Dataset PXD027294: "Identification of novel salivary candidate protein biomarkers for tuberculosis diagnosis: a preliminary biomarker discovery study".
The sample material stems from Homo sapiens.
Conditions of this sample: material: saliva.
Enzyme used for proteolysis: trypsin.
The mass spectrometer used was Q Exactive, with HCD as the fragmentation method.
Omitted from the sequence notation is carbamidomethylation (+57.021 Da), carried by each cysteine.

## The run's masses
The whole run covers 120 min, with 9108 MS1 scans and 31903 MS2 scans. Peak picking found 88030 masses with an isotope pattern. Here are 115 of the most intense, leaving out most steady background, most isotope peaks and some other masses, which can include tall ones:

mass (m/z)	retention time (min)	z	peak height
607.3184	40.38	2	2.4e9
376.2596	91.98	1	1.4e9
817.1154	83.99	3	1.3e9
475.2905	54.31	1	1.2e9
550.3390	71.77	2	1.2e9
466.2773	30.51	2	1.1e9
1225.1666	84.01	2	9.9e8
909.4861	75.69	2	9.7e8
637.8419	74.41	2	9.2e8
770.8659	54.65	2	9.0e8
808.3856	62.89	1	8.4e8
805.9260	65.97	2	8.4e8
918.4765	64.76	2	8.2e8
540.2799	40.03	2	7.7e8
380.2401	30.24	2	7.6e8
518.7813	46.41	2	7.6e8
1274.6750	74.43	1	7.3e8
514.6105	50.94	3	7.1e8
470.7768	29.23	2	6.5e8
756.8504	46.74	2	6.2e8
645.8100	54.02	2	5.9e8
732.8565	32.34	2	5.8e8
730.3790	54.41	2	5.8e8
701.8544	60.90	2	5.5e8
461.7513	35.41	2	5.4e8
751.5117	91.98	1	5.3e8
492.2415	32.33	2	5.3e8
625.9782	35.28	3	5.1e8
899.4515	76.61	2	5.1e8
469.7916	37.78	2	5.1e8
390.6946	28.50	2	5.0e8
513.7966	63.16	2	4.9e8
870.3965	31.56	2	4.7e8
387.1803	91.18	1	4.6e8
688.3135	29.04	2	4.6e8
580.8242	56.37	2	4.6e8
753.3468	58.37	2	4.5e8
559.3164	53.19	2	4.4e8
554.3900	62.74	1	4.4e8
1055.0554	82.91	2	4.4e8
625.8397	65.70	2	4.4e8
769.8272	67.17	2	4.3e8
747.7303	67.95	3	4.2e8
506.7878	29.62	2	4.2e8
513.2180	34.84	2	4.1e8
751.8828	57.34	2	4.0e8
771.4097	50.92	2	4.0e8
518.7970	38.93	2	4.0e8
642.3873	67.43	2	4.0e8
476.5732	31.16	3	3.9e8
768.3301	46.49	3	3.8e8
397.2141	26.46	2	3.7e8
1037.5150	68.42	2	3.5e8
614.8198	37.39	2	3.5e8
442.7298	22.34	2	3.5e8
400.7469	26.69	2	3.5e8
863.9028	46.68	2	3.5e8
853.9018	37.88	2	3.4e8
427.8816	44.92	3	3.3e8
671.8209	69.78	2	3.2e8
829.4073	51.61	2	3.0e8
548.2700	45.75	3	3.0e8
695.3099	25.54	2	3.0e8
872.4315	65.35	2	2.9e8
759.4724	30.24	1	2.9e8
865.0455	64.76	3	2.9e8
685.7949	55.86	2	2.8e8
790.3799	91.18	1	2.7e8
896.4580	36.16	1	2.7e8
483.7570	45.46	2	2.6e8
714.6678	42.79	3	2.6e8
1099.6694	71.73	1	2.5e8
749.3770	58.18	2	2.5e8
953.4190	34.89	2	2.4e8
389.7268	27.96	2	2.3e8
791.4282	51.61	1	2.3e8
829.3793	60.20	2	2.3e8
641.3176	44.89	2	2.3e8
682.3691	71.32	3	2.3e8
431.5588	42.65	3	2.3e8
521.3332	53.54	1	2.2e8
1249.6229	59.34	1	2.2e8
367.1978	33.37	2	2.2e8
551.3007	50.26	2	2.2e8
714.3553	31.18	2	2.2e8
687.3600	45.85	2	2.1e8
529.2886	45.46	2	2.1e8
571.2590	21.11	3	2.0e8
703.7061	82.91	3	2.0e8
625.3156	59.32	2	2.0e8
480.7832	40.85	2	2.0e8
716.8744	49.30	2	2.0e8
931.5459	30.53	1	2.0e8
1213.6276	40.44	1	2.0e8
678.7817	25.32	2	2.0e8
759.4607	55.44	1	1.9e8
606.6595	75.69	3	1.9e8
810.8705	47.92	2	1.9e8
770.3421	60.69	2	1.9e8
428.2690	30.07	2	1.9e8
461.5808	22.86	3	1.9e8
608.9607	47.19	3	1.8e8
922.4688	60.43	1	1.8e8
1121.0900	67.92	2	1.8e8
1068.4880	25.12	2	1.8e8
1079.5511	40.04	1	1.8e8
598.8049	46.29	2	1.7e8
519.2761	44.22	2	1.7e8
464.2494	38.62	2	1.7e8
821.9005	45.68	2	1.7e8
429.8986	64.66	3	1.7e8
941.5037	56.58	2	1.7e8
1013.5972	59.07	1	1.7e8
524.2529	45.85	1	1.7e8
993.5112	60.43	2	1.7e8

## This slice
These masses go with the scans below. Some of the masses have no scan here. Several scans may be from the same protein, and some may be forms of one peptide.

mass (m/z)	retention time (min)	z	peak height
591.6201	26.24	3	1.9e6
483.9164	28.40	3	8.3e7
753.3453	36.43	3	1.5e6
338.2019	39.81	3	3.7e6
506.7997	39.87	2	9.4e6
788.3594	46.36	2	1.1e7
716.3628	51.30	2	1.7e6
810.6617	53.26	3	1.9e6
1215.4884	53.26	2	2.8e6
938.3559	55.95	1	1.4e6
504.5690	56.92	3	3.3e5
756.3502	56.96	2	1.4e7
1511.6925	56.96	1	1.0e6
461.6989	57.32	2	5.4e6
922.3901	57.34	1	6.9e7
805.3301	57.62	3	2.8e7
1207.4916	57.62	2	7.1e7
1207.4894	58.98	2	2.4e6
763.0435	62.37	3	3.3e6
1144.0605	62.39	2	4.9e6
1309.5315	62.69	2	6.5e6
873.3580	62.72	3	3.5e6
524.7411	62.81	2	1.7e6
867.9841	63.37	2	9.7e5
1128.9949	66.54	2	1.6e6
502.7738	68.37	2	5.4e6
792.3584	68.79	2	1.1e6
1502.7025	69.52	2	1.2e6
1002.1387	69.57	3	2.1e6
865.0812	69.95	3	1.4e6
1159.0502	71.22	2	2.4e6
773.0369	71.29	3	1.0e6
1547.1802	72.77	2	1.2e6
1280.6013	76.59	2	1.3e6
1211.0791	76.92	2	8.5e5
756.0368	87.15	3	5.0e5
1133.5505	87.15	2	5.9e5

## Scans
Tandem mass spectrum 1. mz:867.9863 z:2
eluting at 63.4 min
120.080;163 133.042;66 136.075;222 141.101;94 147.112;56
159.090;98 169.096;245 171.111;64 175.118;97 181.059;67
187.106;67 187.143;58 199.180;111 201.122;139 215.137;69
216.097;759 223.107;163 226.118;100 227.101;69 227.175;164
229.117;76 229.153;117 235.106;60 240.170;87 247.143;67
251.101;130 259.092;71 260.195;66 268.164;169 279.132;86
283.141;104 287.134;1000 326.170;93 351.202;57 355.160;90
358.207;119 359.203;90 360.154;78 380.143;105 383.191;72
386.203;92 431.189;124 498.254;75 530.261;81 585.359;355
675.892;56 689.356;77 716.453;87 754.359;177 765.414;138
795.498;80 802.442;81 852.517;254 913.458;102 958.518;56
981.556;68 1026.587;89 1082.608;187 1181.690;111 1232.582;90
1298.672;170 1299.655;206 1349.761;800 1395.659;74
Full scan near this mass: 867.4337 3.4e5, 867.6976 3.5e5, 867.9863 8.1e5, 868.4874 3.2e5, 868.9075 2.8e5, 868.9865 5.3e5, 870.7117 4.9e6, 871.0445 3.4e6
Identified fragments:
287.134	b3
1349.761	y13
216.097	b2
585.359	y5
852.517	y8
169.096	internal-PA
1082.608	y10
268.164	internal-AVP
201.122	internal-VT
358.207	a4
1181.690	y11
141.101	internal-PA-CO
326.170	internal-PEV
386.203	b4
795.498	y7
229.117	internal-EV
498.254	internal-PAVTE
227.101	internal-PE
981.556	y9
260.195	y2
171.111	internal-AV
147.112	y1
Plausible peptides:
  SQAVPAVTEGPIPEVLK: 99%
Source protein: Cathepsin D (CTSD, P07339)

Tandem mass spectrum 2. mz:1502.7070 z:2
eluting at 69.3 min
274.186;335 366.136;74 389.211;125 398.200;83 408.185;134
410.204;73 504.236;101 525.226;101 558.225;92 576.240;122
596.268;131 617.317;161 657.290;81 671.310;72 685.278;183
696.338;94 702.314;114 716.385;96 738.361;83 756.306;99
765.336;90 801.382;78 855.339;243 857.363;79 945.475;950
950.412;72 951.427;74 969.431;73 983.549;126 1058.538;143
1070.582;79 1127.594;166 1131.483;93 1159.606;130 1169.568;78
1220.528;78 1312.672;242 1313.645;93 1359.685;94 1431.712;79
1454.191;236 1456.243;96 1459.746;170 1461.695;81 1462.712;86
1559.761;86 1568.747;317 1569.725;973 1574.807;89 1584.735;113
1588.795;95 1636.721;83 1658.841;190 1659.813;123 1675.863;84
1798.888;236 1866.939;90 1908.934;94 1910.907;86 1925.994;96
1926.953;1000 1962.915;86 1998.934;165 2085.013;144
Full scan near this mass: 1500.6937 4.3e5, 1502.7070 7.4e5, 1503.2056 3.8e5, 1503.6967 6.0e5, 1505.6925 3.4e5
Identified fragments:
1926.953	y19
274.186	y2
1312.672	y13
1658.841	y16
685.278	b6-NH3
1459.746	y14
1127.594	y11
617.317	y5
2085.013	y21
983.549	y9
389.211	y3
504.236	y4
756.306	b7-NH3
716.385	y6
1908.934	y19-H2O
1070.582	y10
Plausible peptides:
  QLGCGWAM[+15.9949]SAPGNAQFGQGSGPIVLDDVR: 99%
Source protein: Scavenger receptor cysteine-rich domain-containing protein DMBT1 (DMBT1, Q9UGM3)

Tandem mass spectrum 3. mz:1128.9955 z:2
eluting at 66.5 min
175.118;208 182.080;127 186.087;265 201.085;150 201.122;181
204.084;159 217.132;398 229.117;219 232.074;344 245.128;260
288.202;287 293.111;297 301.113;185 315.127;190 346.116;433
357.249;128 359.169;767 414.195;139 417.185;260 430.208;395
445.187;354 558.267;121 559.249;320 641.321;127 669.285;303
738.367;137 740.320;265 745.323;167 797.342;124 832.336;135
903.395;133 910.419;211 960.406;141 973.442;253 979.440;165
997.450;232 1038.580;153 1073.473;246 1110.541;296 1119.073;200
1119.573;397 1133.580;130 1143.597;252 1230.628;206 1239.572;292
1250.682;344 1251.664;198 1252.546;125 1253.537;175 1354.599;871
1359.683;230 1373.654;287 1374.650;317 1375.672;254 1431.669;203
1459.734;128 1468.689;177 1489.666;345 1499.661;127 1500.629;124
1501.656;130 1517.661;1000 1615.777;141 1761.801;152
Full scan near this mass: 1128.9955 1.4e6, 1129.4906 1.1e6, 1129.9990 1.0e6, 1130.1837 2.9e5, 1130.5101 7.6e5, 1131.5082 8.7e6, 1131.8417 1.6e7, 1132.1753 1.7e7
Identified fragments:
1517.661	b13
1354.599	b12
359.169	internal-PFN
346.116	b3
430.208	internal-PFNA
445.187	b4
1489.666	a13
232.074	b2
559.249	internal-PFNAE
669.285	b12-NH3++
293.111	y2-H2O
1110.541	b10
1239.572	b11
740.320	y6
997.450	b9
315.127	internal-NAE
979.440	b9-H2O
182.080	y1
1499.661	b13-H2O
1500.629	b13-NH3
558.267	b5
Plausible peptides:
  ACNVLQSSHLEDYPFNAEY: 98%
Source protein: Aldo-keto reductase family 1 member B10 (AKR1B10, O60218)

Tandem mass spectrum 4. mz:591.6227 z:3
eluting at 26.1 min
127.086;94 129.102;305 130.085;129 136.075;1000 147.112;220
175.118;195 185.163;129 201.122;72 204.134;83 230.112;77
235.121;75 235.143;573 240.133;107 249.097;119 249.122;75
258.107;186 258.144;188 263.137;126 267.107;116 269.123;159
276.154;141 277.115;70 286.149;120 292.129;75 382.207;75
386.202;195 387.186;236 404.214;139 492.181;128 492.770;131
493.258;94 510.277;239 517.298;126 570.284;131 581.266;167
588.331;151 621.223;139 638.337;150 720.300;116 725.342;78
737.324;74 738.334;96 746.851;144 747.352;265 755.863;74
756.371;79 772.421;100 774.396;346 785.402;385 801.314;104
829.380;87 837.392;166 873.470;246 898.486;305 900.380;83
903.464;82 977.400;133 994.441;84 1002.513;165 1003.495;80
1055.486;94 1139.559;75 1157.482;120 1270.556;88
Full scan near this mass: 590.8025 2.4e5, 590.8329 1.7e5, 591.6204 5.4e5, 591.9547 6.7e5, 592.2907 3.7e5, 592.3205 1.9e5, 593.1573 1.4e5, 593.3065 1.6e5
Identified fragments:
136.075	immonium Y
235.143	a2
774.396	y7
129.102	y1-H2O
747.352	y13-NH3++
873.470	y8
387.186	y3-NH3
147.112	y1
386.202	y3-H2O
258.144	y2-H2O
258.107	internal-QE
837.392	y14++
1002.513	y9
588.331	y5
746.851	y13-H2O++
276.154	y2
404.214	y3
570.284	y10++
130.085	y1-NH3
517.298	y4
263.137	b2
249.097	internal-EH-H2O
267.107	internal-EH
900.380	b7
756.371	y13++ isotope
230.112	internal-QE-CO
292.129	internal-YQ
1139.559	y10
755.863	y13++
Plausible peptides:
  VYQNEHEVGEAIQEK: 99%
Source protein: Aldo-keto reductase family 1 member B10 (AKR1B10, O60218)

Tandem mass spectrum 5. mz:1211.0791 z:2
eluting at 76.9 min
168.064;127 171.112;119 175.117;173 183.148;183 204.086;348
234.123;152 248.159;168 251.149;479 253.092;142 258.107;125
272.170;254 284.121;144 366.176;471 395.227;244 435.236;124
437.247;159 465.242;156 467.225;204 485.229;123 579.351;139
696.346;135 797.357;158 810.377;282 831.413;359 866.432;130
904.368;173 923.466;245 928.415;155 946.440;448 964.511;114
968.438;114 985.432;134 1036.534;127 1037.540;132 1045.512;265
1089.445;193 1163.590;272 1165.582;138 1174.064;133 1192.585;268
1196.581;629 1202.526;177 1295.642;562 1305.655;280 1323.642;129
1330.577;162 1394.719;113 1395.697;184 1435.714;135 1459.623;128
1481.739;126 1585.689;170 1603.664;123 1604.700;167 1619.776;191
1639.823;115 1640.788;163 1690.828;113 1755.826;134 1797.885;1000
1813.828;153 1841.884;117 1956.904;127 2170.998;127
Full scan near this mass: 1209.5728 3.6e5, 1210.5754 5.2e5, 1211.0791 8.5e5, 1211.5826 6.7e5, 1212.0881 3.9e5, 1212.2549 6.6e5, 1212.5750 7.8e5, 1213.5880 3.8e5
Identified fragments:
251.149	b2
366.176	b3
395.227	y3
248.159	y2
1640.788	y14
437.247	a4
465.242	b4
579.351	y5
985.432	b9
1755.826	y15
2170.998	y19
1956.904	y17
Plausible peptides:
  LHDVNSDGFLDEQ[+0.9840]ELEALFTK: 80%
  LHDVNSDGFLDEQELEALFTK picked at isotope +1: 10%
  LHDVN[+0.9840]SDGFLDEQELEALFTK: 5%
Source protein: Nucleobindin-2 (NUCB2, P80303)

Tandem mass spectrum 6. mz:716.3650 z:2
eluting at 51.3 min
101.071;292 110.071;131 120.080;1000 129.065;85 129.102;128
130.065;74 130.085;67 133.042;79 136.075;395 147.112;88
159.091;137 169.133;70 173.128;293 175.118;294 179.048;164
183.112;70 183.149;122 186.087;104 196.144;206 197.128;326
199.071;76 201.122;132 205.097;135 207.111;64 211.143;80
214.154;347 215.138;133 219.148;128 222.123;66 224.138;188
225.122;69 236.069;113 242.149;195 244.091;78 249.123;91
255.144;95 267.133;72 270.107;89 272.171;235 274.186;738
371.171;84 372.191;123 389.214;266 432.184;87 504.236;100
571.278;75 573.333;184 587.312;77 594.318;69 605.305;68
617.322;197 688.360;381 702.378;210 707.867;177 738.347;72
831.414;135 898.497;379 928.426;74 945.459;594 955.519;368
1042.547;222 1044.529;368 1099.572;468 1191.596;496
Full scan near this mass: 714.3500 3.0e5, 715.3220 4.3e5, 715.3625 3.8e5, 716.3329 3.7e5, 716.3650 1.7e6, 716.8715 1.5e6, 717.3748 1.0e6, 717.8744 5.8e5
Identified fragments:
120.080	immonium F
274.186	y2
1099.572	y11
688.360	y6
898.497	y8
955.519	y9
175.118	y1
101.071	immonium Q
389.214	y3
1042.547	y10
617.322	y5
205.097	b2
372.191	y3-NH3
504.236	y4
605.305	y12-H2O++
Plausible peptides:
  FGQGSGPIALDDVR: 99%
Source protein: Scavenger receptor cysteine-rich domain-containing protein DMBT1 (DMBT1, Q9UGM3)

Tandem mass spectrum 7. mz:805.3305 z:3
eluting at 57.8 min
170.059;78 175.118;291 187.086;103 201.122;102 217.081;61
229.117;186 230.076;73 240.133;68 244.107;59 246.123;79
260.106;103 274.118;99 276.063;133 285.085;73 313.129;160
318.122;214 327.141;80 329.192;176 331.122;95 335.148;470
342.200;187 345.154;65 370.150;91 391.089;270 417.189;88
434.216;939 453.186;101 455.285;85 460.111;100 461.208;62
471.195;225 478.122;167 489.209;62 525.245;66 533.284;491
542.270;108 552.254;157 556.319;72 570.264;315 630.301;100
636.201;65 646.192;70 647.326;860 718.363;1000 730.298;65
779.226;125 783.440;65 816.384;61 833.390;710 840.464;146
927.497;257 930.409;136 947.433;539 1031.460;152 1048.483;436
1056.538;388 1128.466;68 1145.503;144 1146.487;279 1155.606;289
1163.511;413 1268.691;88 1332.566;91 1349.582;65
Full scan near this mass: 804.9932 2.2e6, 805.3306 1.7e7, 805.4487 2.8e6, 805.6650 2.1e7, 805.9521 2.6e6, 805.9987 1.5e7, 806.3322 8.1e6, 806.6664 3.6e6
Identified fragments:
718.363	y6
434.216	y3
647.326	y5
833.390	y7
947.433	y8
533.284	y4
335.148	y2
1048.483	y9
1163.511	y10
570.264	b6-H2O
175.118	y1
1146.487	y10-NH3
391.089	internal-CDD
471.195	b5-H2O
318.122	y2-NH3
478.122	internal-CDDS
313.129	b3-H2O
1031.460	y9-NH3
1145.503	y10-H2O
930.409	y8-NH3
276.063	internal-CD
260.106	internal-VC
201.122	internal-TV
630.301	y5-NH3
274.118	internal-SW
331.122	internal-DTN
1332.566	y11-NH3
370.150	b4-H2O
417.189	y3-NH3
327.141	internal-WGT-H2O
246.123	internal-SW-CO
230.076	internal-ND
730.298	b7-H2O
1349.582	y11
345.154	internal-WGT
489.209	b5
217.081	internal-DT
244.107	internal-WG
Plausible peptides:
  GSWGTVCDDSWDTNDANVVCR: 99%
Source protein: Scavenger receptor cysteine-rich domain-containing protein DMBT1 (DMBT1, Q9UGM3)

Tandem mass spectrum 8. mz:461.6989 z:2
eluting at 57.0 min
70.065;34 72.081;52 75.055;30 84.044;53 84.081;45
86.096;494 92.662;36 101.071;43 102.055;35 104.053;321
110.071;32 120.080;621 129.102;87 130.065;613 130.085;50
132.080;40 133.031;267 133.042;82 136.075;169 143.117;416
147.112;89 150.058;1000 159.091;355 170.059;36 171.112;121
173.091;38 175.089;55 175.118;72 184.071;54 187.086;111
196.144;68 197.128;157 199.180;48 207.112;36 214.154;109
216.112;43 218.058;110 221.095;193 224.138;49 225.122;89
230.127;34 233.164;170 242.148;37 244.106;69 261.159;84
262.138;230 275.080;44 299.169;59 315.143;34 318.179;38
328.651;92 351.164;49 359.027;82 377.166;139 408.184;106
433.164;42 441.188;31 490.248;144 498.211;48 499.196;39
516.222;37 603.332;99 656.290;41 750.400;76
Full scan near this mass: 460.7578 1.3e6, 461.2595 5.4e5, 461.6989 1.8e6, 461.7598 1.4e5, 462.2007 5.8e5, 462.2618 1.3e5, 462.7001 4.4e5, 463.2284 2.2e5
Identified fragments:
150.058	y1
86.096	immonium L/I
159.091	immonium W
104.053	immonium M
221.095	y2
214.154	a2
225.122	b2-NH3
133.042	immonium C(cam)
299.169	b3
84.044	immonium Q-NH3
224.138	b2-H2O
498.211	b5-H2O
275.080	internal-GCG
101.071	a1
499.196	b5-NH3
516.222	b5
242.148	b2
315.143	internal-GWA
441.188	b4-H2O
Plausible peptides:
  QLGCGWAM: 98%
Source protein: Scavenger receptor cysteine-rich domain-containing protein DMBT1 (DMBT1, Q9UGM3)

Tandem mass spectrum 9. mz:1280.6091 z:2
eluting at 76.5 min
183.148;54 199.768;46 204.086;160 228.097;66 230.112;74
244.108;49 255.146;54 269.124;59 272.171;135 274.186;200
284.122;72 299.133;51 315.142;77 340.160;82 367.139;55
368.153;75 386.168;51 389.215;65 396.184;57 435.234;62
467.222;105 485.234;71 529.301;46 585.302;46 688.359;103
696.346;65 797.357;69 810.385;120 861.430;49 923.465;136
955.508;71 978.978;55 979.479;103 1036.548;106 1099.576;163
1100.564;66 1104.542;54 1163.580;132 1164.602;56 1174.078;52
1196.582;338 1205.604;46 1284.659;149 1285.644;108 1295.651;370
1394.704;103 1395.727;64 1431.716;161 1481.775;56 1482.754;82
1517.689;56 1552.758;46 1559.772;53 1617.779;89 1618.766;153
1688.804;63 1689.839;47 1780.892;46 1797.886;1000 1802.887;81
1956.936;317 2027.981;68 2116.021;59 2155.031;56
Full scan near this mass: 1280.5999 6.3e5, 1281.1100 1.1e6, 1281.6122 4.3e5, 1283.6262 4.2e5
Against scan 6, the neutral mass is about 1128.49 Da heavier. The peaks in common include that scan's y2, y3, y6, y9 and y11.
Identified fragments:
1956.936	y19
274.186	y2
1099.576	y11
1431.716	y14
1284.659	y13
688.359	y6
979.479	y19++ isotope
1617.779	y15
340.160	internal-APGN
1802.887	y17
315.142	b3
955.508	y9
2027.981	y20
389.215	y3
269.124	internal-PGN
978.978	y19++
299.133	internal-GSGP
244.108	b2
Plausible peptides:
  GWAMSAPGNAWFGQGSGPIALDDVR: 99%
Source protein: Scavenger receptor cysteine-rich domain-containing protein DMBT1 (DMBT1, Q9UGM3)

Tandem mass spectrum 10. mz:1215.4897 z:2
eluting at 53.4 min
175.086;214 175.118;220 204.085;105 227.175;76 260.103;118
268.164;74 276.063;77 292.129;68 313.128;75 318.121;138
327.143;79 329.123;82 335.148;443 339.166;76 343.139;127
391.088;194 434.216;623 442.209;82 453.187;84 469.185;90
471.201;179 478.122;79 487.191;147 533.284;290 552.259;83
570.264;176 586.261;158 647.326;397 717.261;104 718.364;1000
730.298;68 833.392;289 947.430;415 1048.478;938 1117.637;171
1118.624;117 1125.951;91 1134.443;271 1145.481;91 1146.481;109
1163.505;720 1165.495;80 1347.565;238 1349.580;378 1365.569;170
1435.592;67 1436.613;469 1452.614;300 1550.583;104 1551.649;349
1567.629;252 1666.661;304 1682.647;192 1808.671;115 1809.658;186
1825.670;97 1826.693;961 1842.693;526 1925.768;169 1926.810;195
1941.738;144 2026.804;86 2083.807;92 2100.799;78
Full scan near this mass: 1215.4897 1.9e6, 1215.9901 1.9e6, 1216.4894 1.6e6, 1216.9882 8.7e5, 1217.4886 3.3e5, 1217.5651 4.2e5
Relative to scan 7, the neutral mass is about 16.00 Da heavier. The peaks in common include scan 7's y4, y5, y6, y7, y8, y9, y10 and y11.
Identified fragments:
718.364	y6
1826.693	y15
1048.478	y9
1163.505	y10
434.216	y3
1436.613	y12
335.148	y2
947.430	y8
647.326	y5
1349.580	y11
1551.649	y13
1666.661	y14
533.284	y4
833.392	y7
1134.443	y19-H2O++
175.118	y1
391.088	internal-CDD
1809.658	y15-NH3
1925.768	y16
586.261	b6-H2O
487.191	b5-H2O
318.121	y2-NH3
260.103	internal-W[+15.9949]G
1808.671	y15-H2O
1146.481	y10-NH3
2026.804	y17
329.123	b3-H2O
478.122	internal-CDDS
276.063	internal-CD
Plausible peptides:
  GSW[+15.9949]GTVCDDSWDTNDANVVCR: 70%
  another sequence or form: 30%
Source protein: Scavenger receptor cysteine-rich domain-containing protein DMBT1 (DMBT1, Q9UGM3), if the peptide is right

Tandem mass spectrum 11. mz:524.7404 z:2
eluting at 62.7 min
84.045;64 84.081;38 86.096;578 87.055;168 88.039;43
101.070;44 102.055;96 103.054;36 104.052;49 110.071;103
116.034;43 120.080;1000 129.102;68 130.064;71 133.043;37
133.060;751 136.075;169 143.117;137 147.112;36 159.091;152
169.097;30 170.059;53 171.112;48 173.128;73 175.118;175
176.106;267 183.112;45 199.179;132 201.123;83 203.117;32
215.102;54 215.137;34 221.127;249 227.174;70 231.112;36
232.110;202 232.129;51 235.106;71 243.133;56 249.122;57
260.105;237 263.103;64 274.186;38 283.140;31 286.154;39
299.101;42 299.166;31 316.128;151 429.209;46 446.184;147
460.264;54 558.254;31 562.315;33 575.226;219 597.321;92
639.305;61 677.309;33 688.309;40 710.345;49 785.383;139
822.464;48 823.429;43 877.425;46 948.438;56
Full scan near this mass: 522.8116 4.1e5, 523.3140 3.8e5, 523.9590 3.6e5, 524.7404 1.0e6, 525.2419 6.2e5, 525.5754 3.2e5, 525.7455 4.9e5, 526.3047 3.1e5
Identified fragments:
133.060	y1
86.096	immonium L/I
260.105	b2
575.226	b4
232.110	a2
87.055	immonium N
159.091	immonium W
446.184	b3
102.055	immonium E
84.045	immonium E-H2O
215.102	y2-NH3
232.129	y2
429.209	internal-WEI
116.034	y1-NH3
688.309	b5
133.043	a1
558.254	internal-WEIE
Plausible peptides:
  CVWEIEVN: 99%
Source protein: Scavenger receptor cysteine-rich domain-containing protein DMBT1 (DMBT1, Q9UGM3)

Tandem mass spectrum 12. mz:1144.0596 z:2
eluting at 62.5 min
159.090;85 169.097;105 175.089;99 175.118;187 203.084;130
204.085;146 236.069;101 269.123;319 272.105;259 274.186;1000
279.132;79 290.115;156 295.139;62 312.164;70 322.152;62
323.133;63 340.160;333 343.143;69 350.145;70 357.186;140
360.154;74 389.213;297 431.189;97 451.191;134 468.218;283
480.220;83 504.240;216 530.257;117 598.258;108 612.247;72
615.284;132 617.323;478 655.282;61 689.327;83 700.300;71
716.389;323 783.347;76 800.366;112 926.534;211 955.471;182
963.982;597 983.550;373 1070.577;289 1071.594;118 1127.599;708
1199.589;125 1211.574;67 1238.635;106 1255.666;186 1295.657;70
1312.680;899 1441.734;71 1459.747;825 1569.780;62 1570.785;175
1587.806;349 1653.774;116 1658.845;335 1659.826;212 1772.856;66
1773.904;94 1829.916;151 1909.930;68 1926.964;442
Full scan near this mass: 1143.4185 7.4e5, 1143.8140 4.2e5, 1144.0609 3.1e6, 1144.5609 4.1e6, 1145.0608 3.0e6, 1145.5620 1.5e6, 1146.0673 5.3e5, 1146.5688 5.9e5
Relative to scan 2, the neutral mass is about 717.29 Da lighter. Recurring here: scan 2's y6, y9, y10, y11, y13, y14, y16 and y19.
Identified fragments:
274.186	y2
1312.680	y13
1459.747	y14
1127.599	y11
963.982	y19++
617.323	y5
1926.964	y19
983.550	y9
1587.806	y15
1658.845	y16
340.160	internal-APGN
716.389	y6
269.123	internal-PGN
389.213	y3
1070.577	y10
468.218	internal-PGNAQ
272.105	b3-H2O
504.240	y4
926.534	y8
175.118	y1
1255.666	y12
955.471	y19-NH3++
1570.785	y15-NH3
290.115	b3
1829.916	y18
615.284	internal-PGNAQF
203.084	b2
1653.774	b18-NH3
1238.635	y12-NH3
169.097	internal-AP
175.089	a2
612.247	b7-NH3
1441.734	y14-H2O
700.300	b8
1295.657	y13-NH3
343.143	b4-H2O
1909.930	y19-NH3
Plausible peptides:
  AMSAPGNAQFGQGSGPIVLDDVR: 99%
Source protein: Scavenger receptor cysteine-rich domain-containing protein DMBT1 (DMBT1, Q9UGM3)

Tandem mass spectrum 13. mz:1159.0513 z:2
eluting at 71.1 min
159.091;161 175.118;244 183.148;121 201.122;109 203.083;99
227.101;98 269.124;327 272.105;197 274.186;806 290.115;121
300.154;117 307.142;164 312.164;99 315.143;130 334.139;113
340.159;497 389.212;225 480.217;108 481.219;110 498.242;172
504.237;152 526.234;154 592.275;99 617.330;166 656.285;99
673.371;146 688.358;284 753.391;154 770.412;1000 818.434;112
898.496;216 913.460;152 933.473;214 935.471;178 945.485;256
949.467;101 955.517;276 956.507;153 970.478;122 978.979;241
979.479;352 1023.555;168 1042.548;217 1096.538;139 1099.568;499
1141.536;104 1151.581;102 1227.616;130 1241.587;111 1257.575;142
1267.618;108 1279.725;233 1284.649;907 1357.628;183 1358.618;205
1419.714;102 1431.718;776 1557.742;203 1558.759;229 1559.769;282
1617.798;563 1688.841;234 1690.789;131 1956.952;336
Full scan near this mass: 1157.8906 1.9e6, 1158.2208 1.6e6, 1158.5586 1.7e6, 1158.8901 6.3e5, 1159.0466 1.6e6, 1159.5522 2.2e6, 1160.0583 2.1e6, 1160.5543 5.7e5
Against scan 9, the neutral mass is about 243.12 Da lighter. Shared peaks include scan 9's y6, y9, y11, y13, y14, y15, y19 and y19++.
Identified fragments:
1284.649	y13
274.186	y2
1431.718	y14
1617.798	y15
1099.568	y11
340.159	internal-APGN
979.479	y19++ isotope
1956.952	y19
269.124	internal-PGN
688.358	y6
955.517	y9
175.118	y1
978.979	y19++
1688.841	y16
389.212	y3
1042.548	y10
898.496	y8
272.105	b3-H2O
159.091	immonium W
526.234	internal-PGNAW
504.237	y4
1227.616	y12
290.115	b3
300.154	internal-ALD
1267.618	y13-NH3
203.083	b2
Plausible peptides:
  AMSAPGNAWFGQGSGPIALDDVR: 99%
Source protein: Scavenger receptor cysteine-rich domain-containing protein DMBT1 (DMBT1, Q9UGM3)

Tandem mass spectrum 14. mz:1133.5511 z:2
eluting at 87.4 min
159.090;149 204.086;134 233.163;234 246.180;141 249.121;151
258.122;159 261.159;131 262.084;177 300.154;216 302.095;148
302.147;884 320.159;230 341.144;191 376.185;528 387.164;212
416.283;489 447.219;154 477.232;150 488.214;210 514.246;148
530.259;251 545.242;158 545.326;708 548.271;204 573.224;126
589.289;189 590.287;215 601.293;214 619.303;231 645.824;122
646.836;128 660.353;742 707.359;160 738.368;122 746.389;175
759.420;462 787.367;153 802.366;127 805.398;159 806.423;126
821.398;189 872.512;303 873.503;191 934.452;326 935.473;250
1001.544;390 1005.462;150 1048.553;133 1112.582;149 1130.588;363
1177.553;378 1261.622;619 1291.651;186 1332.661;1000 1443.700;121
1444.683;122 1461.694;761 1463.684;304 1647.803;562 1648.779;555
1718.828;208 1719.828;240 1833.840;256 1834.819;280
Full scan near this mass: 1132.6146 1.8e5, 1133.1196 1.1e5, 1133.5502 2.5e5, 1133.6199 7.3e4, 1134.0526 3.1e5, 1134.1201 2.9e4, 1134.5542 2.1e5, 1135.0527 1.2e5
Identified fragments:
1332.661	y12
302.147	b3-H2O
1461.694	y13
660.353	y6
545.326	y5
1261.622	y11
1647.803	y14
376.185	internal-FLD
416.283	y4
759.420	y7
1001.544	y9
1130.588	y10
872.512	y8
1833.840	y16
530.259	b5-H2O
1719.828	y15 isotope
233.163	internal-FL-CO
619.303	b6
320.159	b3
300.154	internal-LDA
601.293	b6-H2O
387.164	internal-AWE
1718.828	y15
548.271	b5
258.122	internal-AW
447.219	internal-FLDA
787.367	b7-H2O
249.121	internal-TF
477.232	internal-TFLD
1005.462	b9
1112.582	y10-H2O
159.090	immonium W
302.095	internal-DEG
246.180	y2
261.159	internal-FL
1444.683	y13-NH3
1443.700	y13-H2O
Plausible peptides:
  ATFLDAWEAMEELVDEGLVK: 99%
Source protein: Aldo-keto reductase family 1 member B10 (AKR1B10, O60218)

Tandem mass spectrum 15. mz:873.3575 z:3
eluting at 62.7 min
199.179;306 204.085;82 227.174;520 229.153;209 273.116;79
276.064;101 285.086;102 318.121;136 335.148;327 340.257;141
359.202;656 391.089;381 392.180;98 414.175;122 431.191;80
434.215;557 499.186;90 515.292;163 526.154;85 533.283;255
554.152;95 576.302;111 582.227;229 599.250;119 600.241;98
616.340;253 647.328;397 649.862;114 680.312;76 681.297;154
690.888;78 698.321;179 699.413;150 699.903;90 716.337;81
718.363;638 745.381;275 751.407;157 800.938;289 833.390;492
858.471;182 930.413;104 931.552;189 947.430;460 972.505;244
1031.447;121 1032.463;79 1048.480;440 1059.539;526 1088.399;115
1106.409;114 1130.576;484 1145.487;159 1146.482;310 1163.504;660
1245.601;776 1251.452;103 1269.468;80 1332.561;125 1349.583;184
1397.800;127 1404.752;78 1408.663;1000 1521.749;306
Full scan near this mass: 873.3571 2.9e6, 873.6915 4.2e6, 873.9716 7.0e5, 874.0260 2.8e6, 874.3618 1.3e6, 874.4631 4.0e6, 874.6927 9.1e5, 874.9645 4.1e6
Identified fragments:
1163.504	y10
718.363	y6
434.215	y3
833.390	y7
947.430	y8
1048.480	y9
647.328	y5
391.089	internal-CDD
335.148	y2
1146.482	y10-NH3
533.283	y4
1349.583	y11
698.321	b7-H2O
1145.487	y10-H2O
318.121	y2-NH3
1332.561	y11-NH3
1031.447	y9-NH3
599.250	b6-H2O
1088.399	b10-H2O
1106.409	b10
930.413	y8-NH3
276.064	internal-CD
600.241	b6-NH3
554.152	internal-CDDY
499.186	b5-NH3
716.337	b7
1269.468	b11
273.116	b3
Plausible peptides:
  QGSWGTVCDDYWDTNDANVVCR: 99%
Source protein: Scavenger receptor cysteine-rich domain-containing protein DMBT1 (DMBT1, Q9UGM3)

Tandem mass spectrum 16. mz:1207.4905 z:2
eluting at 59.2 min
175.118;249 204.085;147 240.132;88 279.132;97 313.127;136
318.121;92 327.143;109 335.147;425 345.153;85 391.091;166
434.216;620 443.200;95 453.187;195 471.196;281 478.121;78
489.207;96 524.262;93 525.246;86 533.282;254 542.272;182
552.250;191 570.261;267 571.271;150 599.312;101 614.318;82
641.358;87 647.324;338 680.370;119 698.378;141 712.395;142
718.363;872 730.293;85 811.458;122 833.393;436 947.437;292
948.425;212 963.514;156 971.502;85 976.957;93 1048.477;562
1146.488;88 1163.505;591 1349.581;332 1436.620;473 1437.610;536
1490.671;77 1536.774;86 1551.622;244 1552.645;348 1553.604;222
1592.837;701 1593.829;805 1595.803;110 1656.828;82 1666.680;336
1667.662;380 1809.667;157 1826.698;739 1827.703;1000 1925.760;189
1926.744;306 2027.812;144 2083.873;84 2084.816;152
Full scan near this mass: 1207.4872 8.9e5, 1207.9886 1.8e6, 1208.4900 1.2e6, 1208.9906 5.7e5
Same neutral mass as scan 7, at another charge. Recurring here: that scan's y4, y5, y6, y7, y8, y9, y10 and y11.
Identified fragments:
1827.703	y15 isotope
718.363	y6
1826.698	y15
434.216	y3
1163.505	y10
1048.477	y9
1436.620	y12
833.393	y7
335.147	y2
647.324	y5
1666.680	y14
1349.581	y11
947.437	y8
471.196	b5-H2O
570.261	b6-H2O
533.282	y4
175.118	y1
1551.622	y13
1925.760	y16
391.091	internal-CDD
1809.667	y15-NH3
313.127	b3-H2O
327.143	internal-WGT-H2O
489.207	b5
318.121	y2-NH3
1146.488	y10-NH3
730.293	b7-H2O
345.153	internal-WGT
478.121	internal-CDDS
Plausible peptides:
  GSWGTVCDDSWDTNDANVVCR: 99%
Source protein: Scavenger receptor cysteine-rich domain-containing protein DMBT1 (DMBT1, Q9UGM3)

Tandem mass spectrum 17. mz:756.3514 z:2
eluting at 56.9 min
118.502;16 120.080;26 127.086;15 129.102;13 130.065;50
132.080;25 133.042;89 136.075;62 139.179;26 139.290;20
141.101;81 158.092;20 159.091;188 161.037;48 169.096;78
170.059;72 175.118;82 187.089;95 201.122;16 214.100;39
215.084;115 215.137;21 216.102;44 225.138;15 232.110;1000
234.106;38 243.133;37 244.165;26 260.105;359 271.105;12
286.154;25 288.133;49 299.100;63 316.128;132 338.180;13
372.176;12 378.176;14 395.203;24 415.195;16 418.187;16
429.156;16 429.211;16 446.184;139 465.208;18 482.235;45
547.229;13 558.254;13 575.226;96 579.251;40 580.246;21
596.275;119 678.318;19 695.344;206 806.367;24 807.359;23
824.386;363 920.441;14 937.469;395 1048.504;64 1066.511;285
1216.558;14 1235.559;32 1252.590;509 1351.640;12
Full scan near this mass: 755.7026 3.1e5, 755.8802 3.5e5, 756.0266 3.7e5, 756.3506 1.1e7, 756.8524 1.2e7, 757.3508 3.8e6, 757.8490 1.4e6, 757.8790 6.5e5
Compared with scan 11, the neutral mass is about 463.22 Da heavier. Shared peaks include that scan's b2, b3 and b4. Moved by the same mass: scan 11's y1 to 596.275 (y5 here), y2 to 695.344 (y6 here).
Identified fragments:
232.110	a2
1252.590	y10
937.469	y8
824.386	y7
260.105	b2
1066.511	y9
695.344	y6
159.091	immonium W
446.184	b3
316.128	internal-WE
596.275	y5
575.226	b4
133.042	a1
175.118	y1
1048.504	y9-H2O
136.075	immonium Y
288.133	internal-WE-CO
482.235	y4
579.251	y5-NH3
243.133	internal-EI
1235.559	y10-NH3
286.154	internal-VW
395.203	y3
807.359	y7-NH3
215.137	internal-EI-CO
158.092	y1-NH3
678.318	y6-NH3
465.208	y4-NH3
429.211	internal-WEI
418.187	a3
415.195	internal-VWE
378.176	y3-NH3
920.441	y8-NH3
558.254	internal-WEIE
547.229	a4
338.180	y2
372.176	internal-EIE
Plausible peptides:
  CVWEIEVNSGYR: 99%
Source protein: Scavenger receptor cysteine-rich domain-containing protein DMBT1 (DMBT1, Q9UGM3)

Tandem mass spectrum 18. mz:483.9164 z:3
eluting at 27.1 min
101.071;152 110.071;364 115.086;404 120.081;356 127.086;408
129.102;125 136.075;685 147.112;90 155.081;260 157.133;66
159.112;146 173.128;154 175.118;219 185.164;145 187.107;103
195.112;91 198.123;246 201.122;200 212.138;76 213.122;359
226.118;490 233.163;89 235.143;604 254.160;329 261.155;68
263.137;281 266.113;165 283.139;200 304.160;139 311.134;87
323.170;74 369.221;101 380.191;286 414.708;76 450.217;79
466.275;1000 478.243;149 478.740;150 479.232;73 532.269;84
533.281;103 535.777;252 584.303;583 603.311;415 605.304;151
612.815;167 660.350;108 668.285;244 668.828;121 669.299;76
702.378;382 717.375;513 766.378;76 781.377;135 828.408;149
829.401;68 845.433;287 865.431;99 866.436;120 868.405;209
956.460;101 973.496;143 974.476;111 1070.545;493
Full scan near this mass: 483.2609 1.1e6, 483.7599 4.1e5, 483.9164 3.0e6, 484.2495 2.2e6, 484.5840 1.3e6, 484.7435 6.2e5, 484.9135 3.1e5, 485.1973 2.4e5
Identified fragments: no assignments
Plausible peptides: no confident match

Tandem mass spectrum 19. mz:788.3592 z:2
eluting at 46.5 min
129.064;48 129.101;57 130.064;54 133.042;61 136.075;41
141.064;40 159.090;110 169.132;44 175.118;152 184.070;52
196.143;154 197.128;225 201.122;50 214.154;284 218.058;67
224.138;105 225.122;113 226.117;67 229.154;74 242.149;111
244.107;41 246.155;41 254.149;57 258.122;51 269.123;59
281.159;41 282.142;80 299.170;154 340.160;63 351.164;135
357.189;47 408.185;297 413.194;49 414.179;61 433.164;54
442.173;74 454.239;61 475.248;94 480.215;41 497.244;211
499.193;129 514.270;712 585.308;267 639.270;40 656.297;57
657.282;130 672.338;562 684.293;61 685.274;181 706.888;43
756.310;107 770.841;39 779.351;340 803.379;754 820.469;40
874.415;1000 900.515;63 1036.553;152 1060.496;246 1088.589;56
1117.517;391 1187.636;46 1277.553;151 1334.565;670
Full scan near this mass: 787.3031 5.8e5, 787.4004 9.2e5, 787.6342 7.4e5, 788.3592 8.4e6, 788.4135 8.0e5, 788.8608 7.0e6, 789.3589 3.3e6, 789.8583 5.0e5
Relative to scan 8, the neutral mass is about 653.32 Da heavier. The peaks in common include that scan's b2 and b3. Moved by the same mass: that scan's y1 to 803.379 (y8 here), y2 to 874.415 (y9 here).
Identified fragments:
874.415	y9
803.379	y8
514.270	y5
1334.565	y13
672.338	y7
1117.517	y11
779.351	prec-H2O++
214.154	a2
585.308	y6
1060.496	y10
497.244	y5-NH3
685.274	b6-NH3
299.170	b3
175.118	y1
1277.553	y12
499.193	b5-NH3
225.122	b2-NH3
242.149	b2
159.090	immonium W
756.310	b7-NH3
224.138	b2-H2O
282.142	b3-NH3
442.173	b4-NH3
218.058	internal-GC
226.117	internal-APG
340.160	internal-APGN
684.293	b6-H2O
133.042	immonium C(cam)
269.123	internal-PGN
258.122	internal-WA
244.107	internal-GW
281.159	b3-H2O
246.155	y2
639.270	y12++
Plausible peptides:
  QLGCGWAMSAPGNAR: 99%
Source protein: Scavenger receptor cysteine-rich domain-containing protein DMBT1 (DMBT1, Q9UGM3)

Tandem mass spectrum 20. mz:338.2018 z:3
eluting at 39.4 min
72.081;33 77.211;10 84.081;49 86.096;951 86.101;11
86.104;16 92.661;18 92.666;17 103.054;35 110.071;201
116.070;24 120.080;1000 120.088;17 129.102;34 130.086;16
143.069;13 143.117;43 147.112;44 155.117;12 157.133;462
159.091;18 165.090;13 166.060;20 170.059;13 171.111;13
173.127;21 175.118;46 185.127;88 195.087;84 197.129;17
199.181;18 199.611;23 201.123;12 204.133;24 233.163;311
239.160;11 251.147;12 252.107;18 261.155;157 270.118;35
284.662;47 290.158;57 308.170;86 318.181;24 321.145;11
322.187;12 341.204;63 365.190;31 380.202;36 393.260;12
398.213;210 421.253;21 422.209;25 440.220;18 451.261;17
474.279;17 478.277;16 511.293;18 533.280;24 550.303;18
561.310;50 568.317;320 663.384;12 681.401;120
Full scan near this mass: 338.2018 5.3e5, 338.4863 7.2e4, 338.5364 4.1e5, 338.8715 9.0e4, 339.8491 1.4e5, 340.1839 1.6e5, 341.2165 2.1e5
Identified fragments:
120.080	immonium F
86.096	immonium L/I
157.133	a2
568.317	y6
398.213	y4
110.071	immonium H
261.155	y3
681.401	y7
185.127	b2
308.170	internal-GIH
195.087	internal-HG
341.204	y7++
84.081	immonium K-NH3
284.662	y6++
147.112	y1
143.117	internal-LG-CO
380.202	y4-H2O
129.102	y1-H2O
365.190	internal-GIHG
318.181	internal-FLG
204.133	y2
199.611	y4++
421.253	internal-LGIH
252.107	internal-HGG
511.293	y5
130.086	y1-NH3
171.111	internal-LG
251.147	internal-IH
Plausible peptides:
  ALFLGIHGGK: 99%
Source protein: Interleukin-1 receptor antagonist protein (IL1RN, P18510)

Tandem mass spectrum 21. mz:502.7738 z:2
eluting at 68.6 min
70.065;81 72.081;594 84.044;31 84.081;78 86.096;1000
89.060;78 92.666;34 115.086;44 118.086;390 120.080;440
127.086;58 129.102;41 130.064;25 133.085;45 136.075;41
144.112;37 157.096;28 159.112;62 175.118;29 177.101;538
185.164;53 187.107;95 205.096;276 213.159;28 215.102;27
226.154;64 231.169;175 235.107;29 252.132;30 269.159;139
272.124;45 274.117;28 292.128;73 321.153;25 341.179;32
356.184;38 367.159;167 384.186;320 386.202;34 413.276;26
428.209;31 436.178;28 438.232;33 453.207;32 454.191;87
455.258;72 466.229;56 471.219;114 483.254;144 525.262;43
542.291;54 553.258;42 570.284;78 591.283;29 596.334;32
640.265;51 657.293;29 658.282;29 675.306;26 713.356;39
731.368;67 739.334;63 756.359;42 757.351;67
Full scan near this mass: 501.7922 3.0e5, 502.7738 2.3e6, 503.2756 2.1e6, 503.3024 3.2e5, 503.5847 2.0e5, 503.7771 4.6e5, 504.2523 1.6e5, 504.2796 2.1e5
Identified fragments:
86.096	immonium L/I
72.081	immonium V
384.186	b4
231.169	y2
367.159	b4-NH3
70.065	immonium P
757.351	b7-NH3
756.359	b7-H2O
136.075	immonium Y
84.044	immonium Q-NH3
658.282	b6-NH3
657.293	b6-H2O
157.096	a2
213.159	y2-H2O
675.306	b6
Plausible peptides:
  SPAQYQVVL: 40%
  another sequence or form: 60%
Source protein: Nicotinate phosphoribosyltransferase (NAPRT, Q6XQN6), if the peptide is right

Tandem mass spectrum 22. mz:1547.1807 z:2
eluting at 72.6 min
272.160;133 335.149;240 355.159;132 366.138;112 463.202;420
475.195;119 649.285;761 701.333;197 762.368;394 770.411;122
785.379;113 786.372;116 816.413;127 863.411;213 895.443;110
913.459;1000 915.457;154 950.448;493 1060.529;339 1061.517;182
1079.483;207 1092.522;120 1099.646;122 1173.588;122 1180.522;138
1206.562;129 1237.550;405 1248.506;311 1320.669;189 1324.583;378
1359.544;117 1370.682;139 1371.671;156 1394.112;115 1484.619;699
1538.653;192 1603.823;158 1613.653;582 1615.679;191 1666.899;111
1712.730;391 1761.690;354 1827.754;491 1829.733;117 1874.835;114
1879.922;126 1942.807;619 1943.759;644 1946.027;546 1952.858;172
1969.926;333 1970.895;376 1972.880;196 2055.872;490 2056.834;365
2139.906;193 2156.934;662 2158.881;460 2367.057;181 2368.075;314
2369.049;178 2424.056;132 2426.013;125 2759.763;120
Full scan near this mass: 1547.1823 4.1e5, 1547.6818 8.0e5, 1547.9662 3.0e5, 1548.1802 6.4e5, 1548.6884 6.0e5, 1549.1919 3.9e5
Identified fragments:
649.285	y4
1484.619	y12
2156.934	y18
1942.807	y16
1613.653	y13
950.448	y7
1827.754	y15
2055.872	y17
463.202	y3
1237.550	y10
762.368	y5
1712.730	y14
1324.583	y11
2368.075	y20 isotope
335.149	y2
863.411	y6
1079.483	y8
2139.906	y18-NH3
1538.653	prec-NH3++
2367.057	y20
1180.522	y9
2424.056	y21
Plausible peptides:
  AYFGSGSGPITLDDVECSGTESTLWQCR: 99%
Source protein: Scavenger receptor cysteine-rich domain-containing protein DMBT1 (DMBT1, Q9UGM3)

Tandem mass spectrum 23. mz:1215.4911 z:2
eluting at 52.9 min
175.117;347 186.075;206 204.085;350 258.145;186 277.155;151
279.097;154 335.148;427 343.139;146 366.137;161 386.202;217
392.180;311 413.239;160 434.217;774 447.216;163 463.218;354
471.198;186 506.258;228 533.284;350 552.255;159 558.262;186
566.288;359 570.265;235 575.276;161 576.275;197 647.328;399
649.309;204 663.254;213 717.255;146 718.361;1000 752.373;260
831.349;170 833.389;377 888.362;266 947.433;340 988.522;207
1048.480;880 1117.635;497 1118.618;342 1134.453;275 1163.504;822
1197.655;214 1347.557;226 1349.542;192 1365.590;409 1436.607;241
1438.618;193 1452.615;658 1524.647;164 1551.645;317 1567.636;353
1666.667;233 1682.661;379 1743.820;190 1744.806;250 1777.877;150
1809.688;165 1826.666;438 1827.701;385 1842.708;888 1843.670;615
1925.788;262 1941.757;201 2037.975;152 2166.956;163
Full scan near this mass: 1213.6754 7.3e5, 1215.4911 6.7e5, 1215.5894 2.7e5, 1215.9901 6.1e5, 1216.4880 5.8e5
Relative to scan 7, this peptide measures about 16.00 Da heavier. Shared peaks include that scan's y3, y4, y5, y6, y7, y8, y9 and y10. Shifted by that mass: that scan's y11 to 1365.590.
Identified fragments:
718.361	y6
1842.708	y15
1048.480	y9
1163.504	y10
434.217	y3
1452.615	y12
335.148	y2
1365.590	y11
647.328	y5
1682.661	y14
833.389	y7
1567.636	y13
533.284	y4
175.117	y1
947.433	y8
1134.453	y19-H2O++
570.265	b6-H2O
1347.557	y11-H2O
1941.757	y16
471.198	b5-H2O
258.145	internal-GTV
Plausible peptides:
  GSWGTVCDDSW[+15.9949]DTNDANVVCR: 90%
Source protein: Scavenger receptor cysteine-rich domain-containing protein DMBT1 (DMBT1, Q9UGM3)

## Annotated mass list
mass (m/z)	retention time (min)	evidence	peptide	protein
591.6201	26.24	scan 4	VYQNEHEVGEAIQEK	AKR1B10
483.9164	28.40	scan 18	unknown	-
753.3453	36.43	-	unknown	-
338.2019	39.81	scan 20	ALFLGIHGGK	IL1RN
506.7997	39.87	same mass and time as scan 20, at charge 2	ALFLGIHGGK	IL1RN
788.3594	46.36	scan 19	QLGCGWAMSAPGNAR	DMBT1
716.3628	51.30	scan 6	FGQGSGPIALDDVR	DMBT1
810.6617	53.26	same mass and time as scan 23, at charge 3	GSWGTVCDDSW[+15.9949]DTNDANVVCR	DMBT1
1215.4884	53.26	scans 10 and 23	GSWGTVCDDSW[+15.9949]DTNDANVVCR	DMBT1
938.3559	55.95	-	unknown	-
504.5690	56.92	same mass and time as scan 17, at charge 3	CVWEIEVNSGYR	DMBT1
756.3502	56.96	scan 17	CVWEIEVNSGYR	DMBT1
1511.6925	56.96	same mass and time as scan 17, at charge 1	CVWEIEVNSGYR	DMBT1
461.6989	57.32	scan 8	QLGCGWAM	DMBT1
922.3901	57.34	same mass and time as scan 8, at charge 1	QLGCGWAM	DMBT1
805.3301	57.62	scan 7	GSWGTVCDDSWDTNDANVVCR	DMBT1
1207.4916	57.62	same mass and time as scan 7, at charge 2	GSWGTVCDDSWDTNDANVVCR	DMBT1
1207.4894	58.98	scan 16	GSWGTVCDDSWDTNDANVVCR	DMBT1
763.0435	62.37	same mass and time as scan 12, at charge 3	AMSAPGNAQFGQGSGPIVLDDVR	DMBT1
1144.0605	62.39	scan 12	AMSAPGNAQFGQGSGPIVLDDVR	DMBT1
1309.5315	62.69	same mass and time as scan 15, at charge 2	QGSWGTVCDDYWDTNDANVVCR	DMBT1
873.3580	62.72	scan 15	QGSWGTVCDDYWDTNDANVVCR	DMBT1
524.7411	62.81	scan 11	CVWEIEVN	DMBT1
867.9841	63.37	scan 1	SQAVPAVTEGPIPEVLK	CTSD
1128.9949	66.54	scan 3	ACNVLQSSHLEDYPFNAEY	AKR1B10
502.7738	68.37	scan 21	SPAQYQVVL (only a guess)	NAPRT, if the peptide is right
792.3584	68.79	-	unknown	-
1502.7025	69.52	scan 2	QLGCGWAM[+15.9949]SAPGNAQFGQGSGPIVLDDVR	DMBT1
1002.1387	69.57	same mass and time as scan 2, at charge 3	QLGCGWAM[+15.9949]SAPGNAQFGQGSGPIVLDDVR	DMBT1
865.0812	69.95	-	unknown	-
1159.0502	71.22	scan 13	AMSAPGNAWFGQGSGPIALDDVR	DMBT1
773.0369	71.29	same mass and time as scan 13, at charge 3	AMSAPGNAWFGQGSGPIALDDVR	DMBT1
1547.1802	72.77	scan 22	AYFGSGSGPITLDDVECSGTESTLWQCR	DMBT1
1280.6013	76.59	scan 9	GWAMSAPGNAWFGQGSGPIALDDVR	DMBT1
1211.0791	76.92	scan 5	LHDVNSDGFLDEQ[+0.9840]ELEALFTK (modification uncertain)	NUCB2
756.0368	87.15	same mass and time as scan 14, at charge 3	ATFLDAWEAMEELVDEGLVK	AKR1B10
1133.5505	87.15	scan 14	ATFLDAWEAMEELVDEGLVK	AKR1B10

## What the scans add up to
- Scans 2, 6, 7, 8, 9, 11, 12, 13, 15, 16, 17, 19, 22 and 23: 12 peptides of Scavenger receptor cysteine-rich domain-containing protein DMBT1 (DMBT1, Q9UGM3). These scans cover residues 121-170, 274-302, 1033-1047, 1527-1548, 1792-1803 and 1939-1966 of its 2413 residues. Scan 10 may belong here too.
- Scans 3, 4 and 14: 3 peptides of Aldo-keto reductase family 1 member B10 (AKR1B10, O60218). These scans cover residues 48-62, 136-155 and 298-316 of its 316 residues.